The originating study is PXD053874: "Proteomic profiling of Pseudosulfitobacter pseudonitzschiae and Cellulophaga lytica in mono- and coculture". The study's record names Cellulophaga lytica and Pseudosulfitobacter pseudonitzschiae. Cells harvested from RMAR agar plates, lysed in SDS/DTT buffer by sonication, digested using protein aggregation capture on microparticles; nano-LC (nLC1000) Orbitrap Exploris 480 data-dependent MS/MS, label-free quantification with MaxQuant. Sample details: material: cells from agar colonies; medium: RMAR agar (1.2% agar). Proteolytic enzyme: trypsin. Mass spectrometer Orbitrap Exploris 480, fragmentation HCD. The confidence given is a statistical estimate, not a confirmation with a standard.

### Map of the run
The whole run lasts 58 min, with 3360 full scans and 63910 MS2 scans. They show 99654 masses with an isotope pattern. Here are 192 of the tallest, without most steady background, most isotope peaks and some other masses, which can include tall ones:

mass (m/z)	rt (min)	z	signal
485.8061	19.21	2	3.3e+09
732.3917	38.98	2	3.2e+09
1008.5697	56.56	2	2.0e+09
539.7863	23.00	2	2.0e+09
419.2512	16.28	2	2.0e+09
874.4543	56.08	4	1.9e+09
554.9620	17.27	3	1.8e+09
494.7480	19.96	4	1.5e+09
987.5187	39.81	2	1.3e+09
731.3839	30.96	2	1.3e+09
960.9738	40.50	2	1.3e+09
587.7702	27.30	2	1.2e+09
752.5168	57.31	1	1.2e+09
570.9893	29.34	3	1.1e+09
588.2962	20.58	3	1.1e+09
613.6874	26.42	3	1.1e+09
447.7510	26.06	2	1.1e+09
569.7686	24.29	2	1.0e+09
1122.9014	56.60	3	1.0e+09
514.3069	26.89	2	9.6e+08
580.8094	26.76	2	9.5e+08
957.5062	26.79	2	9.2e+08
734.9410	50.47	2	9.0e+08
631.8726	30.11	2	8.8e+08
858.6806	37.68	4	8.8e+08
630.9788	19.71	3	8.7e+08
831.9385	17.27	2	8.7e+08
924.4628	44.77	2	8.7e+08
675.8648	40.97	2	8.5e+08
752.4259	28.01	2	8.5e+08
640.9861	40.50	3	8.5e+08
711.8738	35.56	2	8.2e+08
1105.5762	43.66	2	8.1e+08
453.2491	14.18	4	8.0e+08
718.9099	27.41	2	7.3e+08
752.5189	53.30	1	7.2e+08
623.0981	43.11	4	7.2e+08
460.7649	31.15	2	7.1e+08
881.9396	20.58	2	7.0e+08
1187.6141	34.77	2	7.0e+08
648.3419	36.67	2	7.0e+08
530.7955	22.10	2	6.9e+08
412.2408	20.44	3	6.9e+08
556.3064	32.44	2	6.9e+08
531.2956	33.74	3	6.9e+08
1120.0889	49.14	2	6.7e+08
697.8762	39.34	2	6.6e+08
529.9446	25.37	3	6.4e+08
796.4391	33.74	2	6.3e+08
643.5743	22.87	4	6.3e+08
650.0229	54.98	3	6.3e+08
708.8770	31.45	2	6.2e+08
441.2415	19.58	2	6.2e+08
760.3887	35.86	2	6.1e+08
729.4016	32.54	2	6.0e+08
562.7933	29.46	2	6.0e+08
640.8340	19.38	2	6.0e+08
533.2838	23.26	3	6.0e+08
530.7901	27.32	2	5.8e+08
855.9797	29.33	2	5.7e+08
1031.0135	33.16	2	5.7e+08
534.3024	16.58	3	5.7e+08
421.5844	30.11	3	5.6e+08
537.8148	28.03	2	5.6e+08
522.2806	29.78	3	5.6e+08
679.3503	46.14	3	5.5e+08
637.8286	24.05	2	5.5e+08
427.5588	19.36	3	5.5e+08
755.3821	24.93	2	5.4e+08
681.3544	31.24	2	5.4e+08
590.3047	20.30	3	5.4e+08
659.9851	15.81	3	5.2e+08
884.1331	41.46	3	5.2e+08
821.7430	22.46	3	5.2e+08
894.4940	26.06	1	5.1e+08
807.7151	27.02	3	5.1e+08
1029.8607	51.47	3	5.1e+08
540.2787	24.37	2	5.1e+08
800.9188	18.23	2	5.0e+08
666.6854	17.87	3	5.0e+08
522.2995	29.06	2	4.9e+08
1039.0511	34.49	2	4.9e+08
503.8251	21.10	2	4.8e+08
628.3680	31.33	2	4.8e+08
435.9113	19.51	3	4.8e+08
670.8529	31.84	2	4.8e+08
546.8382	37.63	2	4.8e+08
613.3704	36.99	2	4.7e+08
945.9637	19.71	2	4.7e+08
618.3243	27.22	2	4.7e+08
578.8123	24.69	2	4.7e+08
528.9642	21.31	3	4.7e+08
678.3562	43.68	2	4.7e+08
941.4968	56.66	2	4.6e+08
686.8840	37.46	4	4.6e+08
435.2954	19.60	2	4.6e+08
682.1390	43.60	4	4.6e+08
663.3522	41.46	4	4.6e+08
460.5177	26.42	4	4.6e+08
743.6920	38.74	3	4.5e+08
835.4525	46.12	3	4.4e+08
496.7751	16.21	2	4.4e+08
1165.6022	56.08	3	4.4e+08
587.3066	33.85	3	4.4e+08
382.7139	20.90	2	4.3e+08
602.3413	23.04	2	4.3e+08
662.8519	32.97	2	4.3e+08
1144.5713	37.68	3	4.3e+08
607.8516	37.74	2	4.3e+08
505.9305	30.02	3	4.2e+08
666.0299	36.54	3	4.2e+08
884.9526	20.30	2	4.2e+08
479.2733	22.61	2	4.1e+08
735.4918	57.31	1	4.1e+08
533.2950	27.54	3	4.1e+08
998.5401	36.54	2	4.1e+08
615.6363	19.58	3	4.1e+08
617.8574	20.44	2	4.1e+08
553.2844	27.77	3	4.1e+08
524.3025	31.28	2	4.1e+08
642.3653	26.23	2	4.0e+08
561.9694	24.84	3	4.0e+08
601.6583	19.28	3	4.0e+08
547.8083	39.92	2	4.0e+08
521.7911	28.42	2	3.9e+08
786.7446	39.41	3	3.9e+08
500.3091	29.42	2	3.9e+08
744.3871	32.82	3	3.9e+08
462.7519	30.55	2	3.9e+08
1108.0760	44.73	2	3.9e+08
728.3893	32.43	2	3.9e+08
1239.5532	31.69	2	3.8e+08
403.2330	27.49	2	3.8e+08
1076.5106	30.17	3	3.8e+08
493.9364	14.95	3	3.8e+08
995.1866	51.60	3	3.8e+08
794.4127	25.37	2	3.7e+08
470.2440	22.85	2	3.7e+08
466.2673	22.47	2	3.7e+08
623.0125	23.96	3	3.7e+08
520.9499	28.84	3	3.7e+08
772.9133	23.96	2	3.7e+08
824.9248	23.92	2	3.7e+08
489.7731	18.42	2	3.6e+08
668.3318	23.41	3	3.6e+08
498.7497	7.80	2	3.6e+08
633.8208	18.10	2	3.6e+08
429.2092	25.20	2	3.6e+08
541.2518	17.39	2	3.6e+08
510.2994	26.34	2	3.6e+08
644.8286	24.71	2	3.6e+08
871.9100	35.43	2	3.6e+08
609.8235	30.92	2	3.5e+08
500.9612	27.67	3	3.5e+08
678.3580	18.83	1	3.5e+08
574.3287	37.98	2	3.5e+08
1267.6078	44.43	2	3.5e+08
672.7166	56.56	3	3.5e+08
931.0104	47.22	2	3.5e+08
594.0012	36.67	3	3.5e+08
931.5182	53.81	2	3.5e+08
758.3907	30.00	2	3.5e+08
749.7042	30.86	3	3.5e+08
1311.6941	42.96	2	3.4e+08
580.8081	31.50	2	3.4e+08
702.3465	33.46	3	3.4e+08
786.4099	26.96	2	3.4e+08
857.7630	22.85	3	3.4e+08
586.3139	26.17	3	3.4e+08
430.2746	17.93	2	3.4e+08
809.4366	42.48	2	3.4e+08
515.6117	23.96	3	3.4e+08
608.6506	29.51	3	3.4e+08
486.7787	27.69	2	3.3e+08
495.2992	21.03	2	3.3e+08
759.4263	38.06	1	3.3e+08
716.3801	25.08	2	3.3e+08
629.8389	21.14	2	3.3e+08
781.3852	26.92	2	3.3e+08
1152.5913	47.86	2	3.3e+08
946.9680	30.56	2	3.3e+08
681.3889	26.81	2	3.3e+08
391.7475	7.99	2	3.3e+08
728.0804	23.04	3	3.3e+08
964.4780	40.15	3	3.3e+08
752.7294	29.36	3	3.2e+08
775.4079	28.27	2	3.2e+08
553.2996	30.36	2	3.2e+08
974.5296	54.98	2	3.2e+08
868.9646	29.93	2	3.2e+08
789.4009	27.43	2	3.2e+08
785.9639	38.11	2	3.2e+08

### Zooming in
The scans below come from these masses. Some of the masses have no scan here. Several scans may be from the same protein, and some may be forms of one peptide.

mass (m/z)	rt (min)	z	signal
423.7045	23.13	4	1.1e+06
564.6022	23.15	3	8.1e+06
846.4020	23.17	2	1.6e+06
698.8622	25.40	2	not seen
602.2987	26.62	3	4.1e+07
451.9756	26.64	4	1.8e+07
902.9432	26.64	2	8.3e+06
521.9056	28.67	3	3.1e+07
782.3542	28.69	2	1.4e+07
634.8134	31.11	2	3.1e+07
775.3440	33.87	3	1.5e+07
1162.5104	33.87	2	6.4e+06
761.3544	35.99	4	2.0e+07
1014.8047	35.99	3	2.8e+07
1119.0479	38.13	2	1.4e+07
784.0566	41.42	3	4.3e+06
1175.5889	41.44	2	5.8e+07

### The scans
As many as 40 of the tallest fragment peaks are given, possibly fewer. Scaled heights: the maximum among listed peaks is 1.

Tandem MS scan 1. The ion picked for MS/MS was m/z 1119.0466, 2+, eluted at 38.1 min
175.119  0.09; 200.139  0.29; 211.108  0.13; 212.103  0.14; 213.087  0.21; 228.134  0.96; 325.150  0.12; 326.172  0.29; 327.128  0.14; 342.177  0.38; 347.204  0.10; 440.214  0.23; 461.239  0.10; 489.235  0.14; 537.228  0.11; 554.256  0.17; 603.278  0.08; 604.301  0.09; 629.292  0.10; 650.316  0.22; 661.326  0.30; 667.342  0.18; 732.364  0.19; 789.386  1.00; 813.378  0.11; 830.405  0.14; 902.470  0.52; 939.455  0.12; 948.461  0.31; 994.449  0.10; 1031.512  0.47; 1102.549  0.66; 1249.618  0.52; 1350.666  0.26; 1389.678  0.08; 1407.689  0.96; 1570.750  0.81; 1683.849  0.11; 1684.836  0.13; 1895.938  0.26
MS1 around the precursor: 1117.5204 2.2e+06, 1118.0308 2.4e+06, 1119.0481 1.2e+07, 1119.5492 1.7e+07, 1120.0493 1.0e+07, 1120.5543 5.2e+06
Potential peptides:
* NLNPDIYGTFAEIGAGQETAR	0.99
Fragment matches:
175.119,y1
347.204,y3
604.301,y5
661.326,y6
732.364,y7
789.386,y8
902.470,y9
1031.512,y10
1102.549,y11
1249.618,y12
1350.666,y13
1407.689,y14
1570.750,y15
1683.849,y16
948.461,y18++
228.134,b2
342.177,b3
554.256,b5
667.342,b6
830.405,b7
1389.678,y14-H2O
939.455,y18-H2O++
211.108,b2-NH3
325.150,b3-NH3
537.228,b5-NH3
650.316,b6-NH3
813.378,b7-NH3
200.139,a2
212.103,internal-NP
213.087,internal-PD
326.172,internal-PDI
327.128,internal-NPD
440.214,internal-LNPD
461.239,internal-FAEI
489.235,internal-PDIY

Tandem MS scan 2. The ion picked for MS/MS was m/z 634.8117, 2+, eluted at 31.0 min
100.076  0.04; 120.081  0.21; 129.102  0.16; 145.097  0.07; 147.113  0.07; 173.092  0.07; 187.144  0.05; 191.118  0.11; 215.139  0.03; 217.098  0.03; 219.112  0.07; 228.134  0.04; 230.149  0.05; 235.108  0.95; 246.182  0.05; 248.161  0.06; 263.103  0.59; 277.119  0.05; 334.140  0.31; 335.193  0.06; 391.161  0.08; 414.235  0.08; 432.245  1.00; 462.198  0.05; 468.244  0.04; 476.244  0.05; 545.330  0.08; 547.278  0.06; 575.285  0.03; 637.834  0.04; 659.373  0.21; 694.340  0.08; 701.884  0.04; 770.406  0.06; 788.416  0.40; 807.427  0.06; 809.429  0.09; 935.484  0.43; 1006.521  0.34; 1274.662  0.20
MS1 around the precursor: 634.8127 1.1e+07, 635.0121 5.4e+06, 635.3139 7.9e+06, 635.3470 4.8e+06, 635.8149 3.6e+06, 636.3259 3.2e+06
Potential peptides:
* DFAFENIPSTK	0.99
Fragment matches:
147.113,y1
248.161,y2
335.193,y3
432.245,y4
545.330,y5
659.373,y6
788.416,y7
935.484,y8
468.244,y8++
1006.521,y9
263.103,b2
334.140,b3
129.102,y1-H2O
230.149,y2-H2O
414.235,y4-H2O
770.406,y7-H2O
235.108,a2
191.118,internal-FA-CO
219.112,internal-FA
228.134,internal-NI
277.119,internal-FE
391.161,internal-FEN
462.198,internal-AFEN
120.081,F immonium

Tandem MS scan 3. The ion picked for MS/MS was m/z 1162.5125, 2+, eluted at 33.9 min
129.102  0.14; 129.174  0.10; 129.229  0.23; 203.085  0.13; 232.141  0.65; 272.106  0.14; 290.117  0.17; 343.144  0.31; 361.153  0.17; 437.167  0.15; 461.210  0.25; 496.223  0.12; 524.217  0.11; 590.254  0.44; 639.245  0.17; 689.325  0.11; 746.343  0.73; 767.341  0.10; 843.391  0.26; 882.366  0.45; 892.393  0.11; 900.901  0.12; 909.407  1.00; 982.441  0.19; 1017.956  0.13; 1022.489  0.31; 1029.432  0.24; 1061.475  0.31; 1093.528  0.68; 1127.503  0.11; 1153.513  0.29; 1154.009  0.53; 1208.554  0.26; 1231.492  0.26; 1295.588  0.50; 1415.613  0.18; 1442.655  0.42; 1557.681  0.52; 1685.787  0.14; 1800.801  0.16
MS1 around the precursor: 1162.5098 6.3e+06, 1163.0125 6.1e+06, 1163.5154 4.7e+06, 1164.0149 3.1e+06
Potential peptides:
* AMSAYDKDFSDAIYGVENDGR	0.99
Fragment matches:
232.141,y2
461.210,y4
590.254,y5
689.325,y6
746.343,y7
909.407,y8
1022.489,y9
1093.528,y10
1208.554,y11
1295.588,y12
1442.655,y13
1557.681,y14
1685.787,y15
843.391,y15++
1800.801,y16
900.901,y16++
982.441,y17++
1017.956,y18++
1061.475,y19++
203.085,b2
290.117,b3
361.153,b4
524.217,b5
639.245,b6
767.341,b7
882.366,b8
1029.432,b9
1231.492,b11
1415.613,b13
272.106,b3-H2O
343.144,b4-H2O
496.223,a5
1153.513,parent-H2O++
437.167,internal-SAYD
1154.009,parent-H2O++ 13C

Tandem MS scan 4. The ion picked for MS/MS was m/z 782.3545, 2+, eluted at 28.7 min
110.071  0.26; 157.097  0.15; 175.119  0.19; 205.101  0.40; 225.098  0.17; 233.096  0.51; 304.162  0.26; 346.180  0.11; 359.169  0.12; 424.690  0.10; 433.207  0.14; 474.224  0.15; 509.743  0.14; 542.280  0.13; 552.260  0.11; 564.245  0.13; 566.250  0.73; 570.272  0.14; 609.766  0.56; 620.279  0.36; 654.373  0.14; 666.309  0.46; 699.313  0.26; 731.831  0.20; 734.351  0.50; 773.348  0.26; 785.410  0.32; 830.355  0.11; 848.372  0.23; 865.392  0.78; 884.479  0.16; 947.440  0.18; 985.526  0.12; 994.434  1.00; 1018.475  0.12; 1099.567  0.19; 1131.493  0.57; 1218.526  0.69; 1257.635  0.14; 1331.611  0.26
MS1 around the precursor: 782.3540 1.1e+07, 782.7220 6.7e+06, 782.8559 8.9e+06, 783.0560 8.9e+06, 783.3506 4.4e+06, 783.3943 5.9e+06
Potential peptides:
* TMLSHEMGLMEER	0.99
Fragment matches:
175.119,y1
304.162,y2
564.245,y4
734.351,y6
865.392,y7
994.434,y8
1218.526,y10
609.766,y10++
1331.611,y11
666.309,y11++
731.831,y12++
233.096,b2
346.180,b3
433.207,b4
570.272,b5
699.313,b6
830.355,b7
1131.493,b10
566.250,b10++
359.169,y6-NH3++
848.372,y7-NH3
424.690,y7-NH3++
552.260,b5-H2O
205.101,a2
542.280,a5
773.348,parent-H2O++
225.098,internal-SH
110.071,H immonium

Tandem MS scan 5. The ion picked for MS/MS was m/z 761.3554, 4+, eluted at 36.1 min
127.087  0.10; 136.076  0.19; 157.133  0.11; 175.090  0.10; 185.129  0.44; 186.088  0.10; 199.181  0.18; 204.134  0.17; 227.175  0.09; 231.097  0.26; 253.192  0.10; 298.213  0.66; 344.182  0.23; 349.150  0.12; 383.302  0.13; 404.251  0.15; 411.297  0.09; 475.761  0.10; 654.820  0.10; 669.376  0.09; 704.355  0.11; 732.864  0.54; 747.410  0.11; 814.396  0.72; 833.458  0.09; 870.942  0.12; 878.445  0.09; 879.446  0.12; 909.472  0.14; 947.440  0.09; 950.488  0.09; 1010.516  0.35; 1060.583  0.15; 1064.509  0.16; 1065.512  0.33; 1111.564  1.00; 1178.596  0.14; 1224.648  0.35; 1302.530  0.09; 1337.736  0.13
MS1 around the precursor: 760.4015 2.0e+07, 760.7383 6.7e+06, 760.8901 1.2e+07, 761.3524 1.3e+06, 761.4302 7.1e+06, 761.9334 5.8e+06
Potential peptides:
* AMSAYDKDFSDAIYGVENDGRYVTQAR	0.90
Fragment matches:
475.761,y8++
654.820,y11++
704.355,y12++
732.864,y13++
814.396,y14++
870.942,y15++
947.440,y25+++
1302.530,b12
175.090,a2
136.076,Y immonium
Probably mixed in: IALITTDNYLSIGK/2 at m/z 761.43, with b2 185.129, y2 204.134, b3 298.213, y4 404.251, b4 411.297, y8 909.472, y9 1010.516, y10 1111.564, y11 1224.648, y12 1337.736

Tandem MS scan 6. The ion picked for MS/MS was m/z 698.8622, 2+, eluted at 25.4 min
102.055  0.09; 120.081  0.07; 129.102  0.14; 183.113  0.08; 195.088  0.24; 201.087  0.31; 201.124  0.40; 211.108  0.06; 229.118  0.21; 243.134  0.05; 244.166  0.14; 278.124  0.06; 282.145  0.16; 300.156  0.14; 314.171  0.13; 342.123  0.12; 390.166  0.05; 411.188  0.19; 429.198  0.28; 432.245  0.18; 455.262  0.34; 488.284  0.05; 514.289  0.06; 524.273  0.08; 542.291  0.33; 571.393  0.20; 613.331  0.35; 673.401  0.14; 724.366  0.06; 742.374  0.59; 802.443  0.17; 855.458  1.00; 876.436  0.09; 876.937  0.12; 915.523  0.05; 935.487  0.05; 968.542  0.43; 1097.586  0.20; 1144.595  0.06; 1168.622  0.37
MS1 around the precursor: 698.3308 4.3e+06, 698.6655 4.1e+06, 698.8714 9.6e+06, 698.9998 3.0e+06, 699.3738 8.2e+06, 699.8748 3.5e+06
Potential peptides:
* KDFAFENIPSTK	0.60
* anything else	0.40
Fragment matches:
432.245,y4
935.487,y8
129.102,y1-H2O
102.055,E immonium
120.081,F immonium
Probably mixed in: GHM[Oxidation]PYEFANDIEGKELAR/3 at m/z 698.33, with b2 195.088, b3 342.123, y4 488.284, y6 673.401, y7 802.443, y8 915.523, y10 1144.595

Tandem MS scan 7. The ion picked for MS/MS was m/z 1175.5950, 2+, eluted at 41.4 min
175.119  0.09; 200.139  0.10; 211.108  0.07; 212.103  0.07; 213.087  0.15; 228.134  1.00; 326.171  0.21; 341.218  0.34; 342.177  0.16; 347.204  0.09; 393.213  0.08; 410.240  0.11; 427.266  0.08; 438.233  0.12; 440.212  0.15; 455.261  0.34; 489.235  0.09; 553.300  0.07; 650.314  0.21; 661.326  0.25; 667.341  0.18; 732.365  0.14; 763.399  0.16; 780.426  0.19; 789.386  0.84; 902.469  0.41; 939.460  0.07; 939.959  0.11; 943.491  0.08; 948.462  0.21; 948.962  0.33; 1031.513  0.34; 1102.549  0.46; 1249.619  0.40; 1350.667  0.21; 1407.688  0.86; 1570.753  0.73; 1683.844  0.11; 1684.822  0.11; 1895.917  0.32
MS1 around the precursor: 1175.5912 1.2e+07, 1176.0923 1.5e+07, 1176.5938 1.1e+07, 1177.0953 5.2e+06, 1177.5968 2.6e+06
Compared with scan 1, the neutral mass is about 113.10 Da heavier. The peaks in common include that scan's y10, y11, y12, y13, y14, y15, y16 and y18++. Shifted by that mass: that scan's b5 to 667.341 (b6 here), b6 to 780.426 (b7 here), b7 to 943.491 (b8 here).
Potential peptides:
* INLNPDIYGTFAEIGAGQETAR	0.99
Fragment matches:
175.119,y1
347.204,y3
661.326,y6
732.365,y7
789.386,y8
902.469,y9
1031.513,y10
1102.549,y11
1249.619,y12
1350.667,y13
1407.688,y14
1570.753,y15
1683.844,y16
1895.917,y18
948.462,y18++
228.134,b2
341.218,b3
455.261,b4
667.341,b6
780.426,b7
943.491,b8
939.460,y18-H2O++
211.108,b2-NH3
438.233,b4-NH3
650.314,b6-NH3
763.399,b7-NH3
200.139,a2
427.266,a4
212.103,internal-NP
213.087,internal-PD
326.171,internal-PDI
342.177,internal-NLN
440.212,internal-LNPD
489.235,internal-PDIY
939.959,y18-H2O++ 13C
948.962,y18++ 13C

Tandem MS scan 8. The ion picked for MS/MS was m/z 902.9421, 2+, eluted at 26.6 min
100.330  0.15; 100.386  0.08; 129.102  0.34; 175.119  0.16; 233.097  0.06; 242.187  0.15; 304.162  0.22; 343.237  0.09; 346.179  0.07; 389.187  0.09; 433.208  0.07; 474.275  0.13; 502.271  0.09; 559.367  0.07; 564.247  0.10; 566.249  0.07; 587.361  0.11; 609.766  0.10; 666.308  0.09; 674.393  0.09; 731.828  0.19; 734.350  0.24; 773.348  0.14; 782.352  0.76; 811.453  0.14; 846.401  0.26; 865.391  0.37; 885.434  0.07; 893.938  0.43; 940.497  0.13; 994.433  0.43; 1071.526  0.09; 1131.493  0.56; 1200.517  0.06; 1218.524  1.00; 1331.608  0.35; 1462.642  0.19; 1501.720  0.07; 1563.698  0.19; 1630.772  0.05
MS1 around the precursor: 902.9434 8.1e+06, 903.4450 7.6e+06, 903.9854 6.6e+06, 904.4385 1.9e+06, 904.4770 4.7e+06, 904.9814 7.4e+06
Relative to scan 4, this peptide measures about 241.18 Da heavier. Recurring here: that scan's y6, y7, y8, y10, y10++, y11, y11++ and y12++. Moved by the same mass: scan 4's b2 to 474.275 (b4 here), b3 to 587.361 (b5 here), b4 to 674.393 (b6 here), b5 to 811.453 (b7 here), b6 to 940.497 (b8 here).
Potential peptides:
* LKTMLSHEMGLMEER	0.99
Fragment matches:
175.119,y1
304.162,y2
433.208,y3
564.247,y4
734.350,y6
865.391,y7
994.433,y8
1131.493,y9
566.249,y9++
1218.524,y10
609.766,y10++
1331.608,y11
666.308,y11++
1462.642,y12
731.828,y12++
1563.698,y13
782.352,y13++
846.401,y14++
242.187,b2
343.237,b3
474.275,b4
587.361,b5
674.393,b6
811.453,b7
940.497,b8
1071.526,b9
1501.720,b13
1630.772,b14
1200.517,y10-H2O
773.348,y13-H2O++
559.367,a5
893.938,parent-H2O++
233.097,internal-TM
346.179,internal-TML

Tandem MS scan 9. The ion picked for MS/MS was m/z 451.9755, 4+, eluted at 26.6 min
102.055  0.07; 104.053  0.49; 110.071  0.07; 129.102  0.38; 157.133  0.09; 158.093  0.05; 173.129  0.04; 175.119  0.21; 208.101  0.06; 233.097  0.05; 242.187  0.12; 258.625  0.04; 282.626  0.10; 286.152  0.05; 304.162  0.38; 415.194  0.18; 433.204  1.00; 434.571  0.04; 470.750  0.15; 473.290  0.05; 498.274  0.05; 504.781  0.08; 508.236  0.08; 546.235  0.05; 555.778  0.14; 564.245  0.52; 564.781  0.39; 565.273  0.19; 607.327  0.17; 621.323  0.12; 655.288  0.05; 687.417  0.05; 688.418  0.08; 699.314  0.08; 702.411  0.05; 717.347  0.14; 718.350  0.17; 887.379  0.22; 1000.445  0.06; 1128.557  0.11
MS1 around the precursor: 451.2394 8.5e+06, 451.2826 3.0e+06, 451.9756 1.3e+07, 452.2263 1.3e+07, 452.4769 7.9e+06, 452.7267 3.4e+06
Same neutral mass as scan 8, at another charge and at about the same time. The peaks in common include that scan's b2, y1, y2, y3 and y4.
Potential peptides:
* LKTMLSHEMGLMEER	0.98
Fragment matches:
175.119,y1
304.162,y2
433.204,y3
564.245,y4
282.626,y4++
242.187,b2
470.750,b8++
1128.557,b10
564.781,b10++
621.323,b11++
158.093,y1-NH3
286.152,y2-H2O
415.194,y3-H2O
208.101,y3-H2O++
546.235,y4-H2O
555.778,b10-H2O++
233.097,internal-TM
102.055,E immonium
104.053,M immonium
110.071,H immonium

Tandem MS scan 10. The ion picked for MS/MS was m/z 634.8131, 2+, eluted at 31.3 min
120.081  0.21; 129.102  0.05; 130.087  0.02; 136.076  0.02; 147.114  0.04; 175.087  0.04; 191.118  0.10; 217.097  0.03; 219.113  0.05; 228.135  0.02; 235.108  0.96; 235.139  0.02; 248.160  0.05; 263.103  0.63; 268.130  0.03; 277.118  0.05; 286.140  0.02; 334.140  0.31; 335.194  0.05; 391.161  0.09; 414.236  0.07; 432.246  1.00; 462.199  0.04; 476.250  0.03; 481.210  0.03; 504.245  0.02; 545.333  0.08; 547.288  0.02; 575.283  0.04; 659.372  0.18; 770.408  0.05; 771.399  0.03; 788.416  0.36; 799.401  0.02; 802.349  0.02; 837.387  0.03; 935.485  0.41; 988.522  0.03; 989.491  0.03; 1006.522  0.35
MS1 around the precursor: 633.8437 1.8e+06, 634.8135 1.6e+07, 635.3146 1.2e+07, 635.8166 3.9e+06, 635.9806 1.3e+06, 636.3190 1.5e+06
Same precursor as scan 2 and at about the same time. Recurring here: that scan's y2, y3, y4, y5, y6, y7, y8 and y9.
Potential peptides:
* DFAFENIPSTK	0.99
Fragment matches:
147.114,y1
248.160,y2
335.194,y3
432.246,y4
545.333,y5
659.372,y6
788.416,y7
935.485,y8
1006.522,y9
263.103,b2
334.140,b3
481.210,b4
837.387,b7
129.102,y1-H2O
130.087,y1-NH3
414.236,y4-H2O
770.408,y7-H2O
771.399,y7-NH3
988.522,y9-H2O
989.491,y9-NH3
235.108,a2
191.118,internal-FA-CO
219.113,internal-FA
228.135,internal-NI
268.130,internal-PST-H2O
277.118,internal-FE
286.140,internal-PST
391.161,internal-FEN
462.199,internal-AFEN
504.245,internal-FENI
120.081,F immonium

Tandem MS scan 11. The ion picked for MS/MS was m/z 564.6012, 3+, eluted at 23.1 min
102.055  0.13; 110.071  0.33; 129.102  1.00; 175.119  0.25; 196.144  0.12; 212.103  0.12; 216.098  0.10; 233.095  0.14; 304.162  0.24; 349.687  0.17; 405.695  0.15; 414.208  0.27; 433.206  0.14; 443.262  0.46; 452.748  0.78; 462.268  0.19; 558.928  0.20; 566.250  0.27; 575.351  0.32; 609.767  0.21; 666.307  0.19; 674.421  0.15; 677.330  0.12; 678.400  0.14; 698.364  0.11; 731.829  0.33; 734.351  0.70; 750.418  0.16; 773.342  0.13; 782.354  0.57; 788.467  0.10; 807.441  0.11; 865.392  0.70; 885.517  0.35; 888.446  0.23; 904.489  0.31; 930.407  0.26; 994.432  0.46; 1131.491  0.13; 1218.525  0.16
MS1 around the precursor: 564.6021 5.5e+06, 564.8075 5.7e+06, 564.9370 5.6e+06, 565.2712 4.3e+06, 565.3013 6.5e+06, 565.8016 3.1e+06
Against scan 8, this peptide measures about 113.09 Da lighter. The peaks in common include that scan's y8, y9, y9++, y10, y10++, y11++, y12++ and y13++. Moved by the same mass: that scan's b7 to 698.364 (b6 here).
Potential peptides:
* KTMLSHEMGLMEER	0.99
Fragment matches:
175.119,y1
304.162,y2
433.206,y3
677.330,y5
734.351,y6
865.392,y7
994.432,y8
1131.491,y9
566.250,y9++
1218.525,y10
609.767,y10++
666.307,y11++
731.829,y12++
782.354,y13++
698.364,b6
349.687,b6++
414.208,b7++
773.342,y13-H2O++
405.695,b7-NH3++
558.928,parent-NH3+++
233.095,internal-TM
102.055,E immonium
110.071,H immonium

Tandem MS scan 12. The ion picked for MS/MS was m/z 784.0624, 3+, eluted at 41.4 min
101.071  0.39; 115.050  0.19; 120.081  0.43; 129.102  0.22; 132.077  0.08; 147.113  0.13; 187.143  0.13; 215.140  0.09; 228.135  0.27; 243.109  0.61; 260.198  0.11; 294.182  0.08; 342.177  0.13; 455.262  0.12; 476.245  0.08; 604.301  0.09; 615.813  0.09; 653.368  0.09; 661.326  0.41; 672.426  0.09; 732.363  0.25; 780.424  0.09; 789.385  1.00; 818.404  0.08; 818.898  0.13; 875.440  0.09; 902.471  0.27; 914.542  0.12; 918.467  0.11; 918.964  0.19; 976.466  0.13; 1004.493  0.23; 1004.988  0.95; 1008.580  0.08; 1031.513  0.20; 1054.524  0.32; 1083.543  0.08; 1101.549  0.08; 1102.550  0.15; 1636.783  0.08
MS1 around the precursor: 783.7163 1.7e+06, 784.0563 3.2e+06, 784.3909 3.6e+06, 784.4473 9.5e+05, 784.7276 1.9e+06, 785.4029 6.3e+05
The same neutral mass as scan 7, at another charge and at about the same time. Recurring here: scan 7's b4, b7, y6, y7, y8, y9, y10 and y11.
Potential peptides:
* INLNPDIYGTFAEIGAGQETAR	0.98
Fragment matches:
476.245,y4
604.301,y5
661.326,y6
732.363,y7
789.385,y8
902.471,y9
1031.513,y10
1102.550,y11
228.135,b2
455.262,b4
780.424,b7
1101.549,b10
1083.543,b10-H2O
342.177,internal-NLN
101.071,Q immonium
120.081,F immonium

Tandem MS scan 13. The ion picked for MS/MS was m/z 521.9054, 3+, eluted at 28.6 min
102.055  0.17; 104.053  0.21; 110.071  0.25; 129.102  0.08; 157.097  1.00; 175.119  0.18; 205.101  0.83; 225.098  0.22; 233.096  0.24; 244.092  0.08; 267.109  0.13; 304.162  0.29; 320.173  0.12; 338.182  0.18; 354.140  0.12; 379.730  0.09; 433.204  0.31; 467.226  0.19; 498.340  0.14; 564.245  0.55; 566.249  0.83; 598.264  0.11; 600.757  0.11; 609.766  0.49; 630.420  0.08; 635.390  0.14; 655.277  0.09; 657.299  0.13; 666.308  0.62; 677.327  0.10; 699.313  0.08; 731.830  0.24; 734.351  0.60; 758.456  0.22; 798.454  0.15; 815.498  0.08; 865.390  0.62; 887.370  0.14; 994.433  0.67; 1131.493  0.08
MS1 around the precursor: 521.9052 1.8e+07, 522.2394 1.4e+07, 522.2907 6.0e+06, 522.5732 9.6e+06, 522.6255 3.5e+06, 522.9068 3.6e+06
The same neutral mass as scan 4, in a different charge state and at about the same time. Recurring here: scan 4's y2, y4, y6, y7, y8, y10++, y11++ and y12++.
Potential peptides:
* TMLSHEMGLMEER	0.99
Fragment matches:
175.119,y1
304.162,y2
564.245,y4
677.327,y5
734.351,y6
865.390,y7
994.433,y8
609.766,y10++
666.308,y11++
731.830,y12++
233.096,b2
699.313,b6
887.370,b8
1131.493,b10
566.249,b10++
600.757,y10-H2O++
657.299,y11-H2O++
205.101,a2
225.098,internal-SH
267.109,internal-HE
320.173,internal-LSH-H2O
338.182,internal-LSH
354.140,internal-SHE
467.226,internal-LSHE
102.055,E immonium
104.053,M immonium
110.071,H immonium

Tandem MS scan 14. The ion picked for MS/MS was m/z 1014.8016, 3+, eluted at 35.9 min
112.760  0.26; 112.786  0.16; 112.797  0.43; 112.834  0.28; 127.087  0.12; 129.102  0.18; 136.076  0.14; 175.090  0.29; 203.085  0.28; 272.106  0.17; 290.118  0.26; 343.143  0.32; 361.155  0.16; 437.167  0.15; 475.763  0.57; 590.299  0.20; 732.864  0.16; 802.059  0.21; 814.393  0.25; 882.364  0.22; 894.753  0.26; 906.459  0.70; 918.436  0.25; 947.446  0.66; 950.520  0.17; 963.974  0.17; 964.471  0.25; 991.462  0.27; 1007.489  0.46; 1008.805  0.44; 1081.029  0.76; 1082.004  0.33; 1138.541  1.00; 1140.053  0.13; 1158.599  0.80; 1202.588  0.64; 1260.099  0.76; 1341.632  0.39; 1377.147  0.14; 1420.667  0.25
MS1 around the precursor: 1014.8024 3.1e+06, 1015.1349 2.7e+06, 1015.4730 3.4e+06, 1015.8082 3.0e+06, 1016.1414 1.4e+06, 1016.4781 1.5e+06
Same neutral mass as scan 5, at another charge and at about the same time. The peaks in common include that scan's y8++, y13++, y14++ and y25+++.
Potential peptides:
* AMSAYDKDFSDAIYGVENDGRYVTQAR	0.99
Fragment matches:
950.520,y8
475.763,y8++
590.299,y10++
732.864,y13++
814.393,y14++
906.459,y16++
963.974,y17++
1007.489,y18++
1081.029,y19++
1138.541,y20++
1202.588,y21++
1260.099,y22++
1341.632,y23++
1377.147,y24++
918.436,y24+++
1420.667,y25++
947.446,y25+++
203.085,b2
290.118,b3
361.155,b4
882.364,b8
272.106,b3-H2O
343.143,b4-H2O
175.090,a2
1008.805,parent-H2O+++
437.167,internal-SAYD
136.076,Y immonium
964.471,y17++ 13C

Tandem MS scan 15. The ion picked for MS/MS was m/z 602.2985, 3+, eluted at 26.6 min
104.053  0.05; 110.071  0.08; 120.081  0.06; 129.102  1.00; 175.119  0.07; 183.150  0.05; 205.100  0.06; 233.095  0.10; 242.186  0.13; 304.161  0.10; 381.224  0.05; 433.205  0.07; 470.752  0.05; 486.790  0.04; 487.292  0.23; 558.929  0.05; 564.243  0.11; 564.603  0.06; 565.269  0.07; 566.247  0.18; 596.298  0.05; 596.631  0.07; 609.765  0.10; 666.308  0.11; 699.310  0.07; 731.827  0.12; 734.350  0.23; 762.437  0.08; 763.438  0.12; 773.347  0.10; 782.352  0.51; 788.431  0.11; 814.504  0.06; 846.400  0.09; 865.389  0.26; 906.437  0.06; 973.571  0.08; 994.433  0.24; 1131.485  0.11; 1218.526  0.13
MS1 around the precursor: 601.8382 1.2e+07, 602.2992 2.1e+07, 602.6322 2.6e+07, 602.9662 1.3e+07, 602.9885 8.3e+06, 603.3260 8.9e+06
The same neutral mass as scan 9, at another charge and at about the same time. The peaks in common include that scan's b2, b8++, y1, y2, y3 and y4.
Potential peptides:
* LKTMLSHEMGLMEER	0.99
Fragment matches:
175.119,y1
304.161,y2
433.205,y3
564.243,y4
734.350,y6
865.389,y7
994.433,y8
1131.485,y9
566.247,y9++
1218.526,y10
609.765,y10++
666.308,y11++
731.827,y12++
782.352,y13++
846.400,y14++
564.603,y14+++
242.186,b2
470.752,b8++
773.347,y13-H2O++
596.298,parent-H2O+++
205.100,internal-TM-CO
233.095,internal-TM
104.053,M immonium
110.071,H immonium
596.631,parent-H2O+++ 13C

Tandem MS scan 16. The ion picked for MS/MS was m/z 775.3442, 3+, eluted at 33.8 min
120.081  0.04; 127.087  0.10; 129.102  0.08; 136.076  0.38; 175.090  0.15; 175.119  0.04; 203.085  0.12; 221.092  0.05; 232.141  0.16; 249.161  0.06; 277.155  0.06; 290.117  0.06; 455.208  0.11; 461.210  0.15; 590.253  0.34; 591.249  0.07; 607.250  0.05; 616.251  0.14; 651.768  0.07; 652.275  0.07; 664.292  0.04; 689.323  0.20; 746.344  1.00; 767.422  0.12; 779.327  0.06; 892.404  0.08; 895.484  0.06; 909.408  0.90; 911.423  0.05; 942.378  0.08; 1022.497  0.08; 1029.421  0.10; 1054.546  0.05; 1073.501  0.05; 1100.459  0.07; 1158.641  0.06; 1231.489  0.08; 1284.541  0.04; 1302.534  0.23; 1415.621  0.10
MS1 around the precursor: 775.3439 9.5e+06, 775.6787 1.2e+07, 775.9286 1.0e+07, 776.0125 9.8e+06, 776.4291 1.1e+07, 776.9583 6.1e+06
Same neutral mass as scan 3, in a different charge state and at about the same time. Recurring here: scan 3's b13, y2, y4, y5, y6, y7, y8 and y9.
Potential peptides:
* AMSAYDKDFSDAIYGVENDGR	0.99
Fragment matches:
175.119,y1
232.141,y2
461.210,y4
590.253,y5
689.323,y6
746.344,y7
909.408,y8
455.208,y8++
1022.497,y9
203.085,b2
290.117,b3
1231.489,b11
616.251,b11++
1302.534,b12
651.768,b12++
1415.621,b13
607.250,b11-H2O++
175.090,a2
221.092,internal-YG
249.161,internal-IY-CO
277.155,internal-IY
120.081,F immonium
136.076,Y immonium
652.275,b12++ 13C

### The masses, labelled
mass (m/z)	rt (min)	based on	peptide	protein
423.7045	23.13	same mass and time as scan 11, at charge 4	KTMLSHEMGLMEER	Nicotinamide mononucleotide adenylyltransferase (F0RAI9)
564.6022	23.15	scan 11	KTMLSHEMGLMEER	Nicotinamide mononucleotide adenylyltransferase (F0RAI9)
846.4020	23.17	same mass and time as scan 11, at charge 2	KTMLSHEMGLMEER	Nicotinamide mononucleotide adenylyltransferase (F0RAI9)
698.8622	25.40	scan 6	KDFAFENIPSTK (uncertain)	Nicotinamide mononucleotide adenylyltransferase (F0RAI9), if the peptide is right
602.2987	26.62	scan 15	LKTMLSHEMGLMEER	Nicotinamide mononucleotide adenylyltransferase (F0RAI9)
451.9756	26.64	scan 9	LKTMLSHEMGLMEER	Nicotinamide mononucleotide adenylyltransferase (F0RAI9)
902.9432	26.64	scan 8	LKTMLSHEMGLMEER	Nicotinamide mononucleotide adenylyltransferase (F0RAI9)
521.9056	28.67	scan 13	TMLSHEMGLMEER	Nicotinamide mononucleotide adenylyltransferase (F0RAI9)
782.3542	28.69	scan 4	TMLSHEMGLMEER	Nicotinamide mononucleotide adenylyltransferase (F0RAI9)
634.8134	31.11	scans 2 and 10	DFAFENIPSTK	Nicotinamide mononucleotide adenylyltransferase (F0RAI9)
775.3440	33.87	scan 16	AMSAYDKDFSDAIYGVENDGR	Nicotinamide mononucleotide adenylyltransferase (F0RAI9)
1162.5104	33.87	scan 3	AMSAYDKDFSDAIYGVENDGR	Nicotinamide mononucleotide adenylyltransferase (F0RAI9)
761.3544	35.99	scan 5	AMSAYDKDFSDAIYGVENDGRYVTQAR	Nicotinamide mononucleotide adenylyltransferase (F0RAI9)
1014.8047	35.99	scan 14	AMSAYDKDFSDAIYGVENDGRYVTQAR	Nicotinamide mononucleotide adenylyltransferase (F0RAI9)
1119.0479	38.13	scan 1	NLNPDIYGTFAEIGAGQETAR	Nicotinamide mononucleotide adenylyltransferase (F0RAI9)
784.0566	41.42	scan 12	INLNPDIYGTFAEIGAGQETAR	Nicotinamide mononucleotide adenylyltransferase (F0RAI9)
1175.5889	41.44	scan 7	INLNPDIYGTFAEIGAGQETAR	Nicotinamide mononucleotide adenylyltransferase (F0RAI9)

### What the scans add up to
- Scans 1, 2, 3, 4, 5, 7, 8, 9, 10, 11, 12, 13, 14, 15 and 16: 8 peptides of Nicotinamide mononucleotide adenylyltransferase (Celly_2735, F0RAI9). These scans cover residues 8-18, 24-45 and 60-101 of its 481 residues. Scan 6 may belong here too.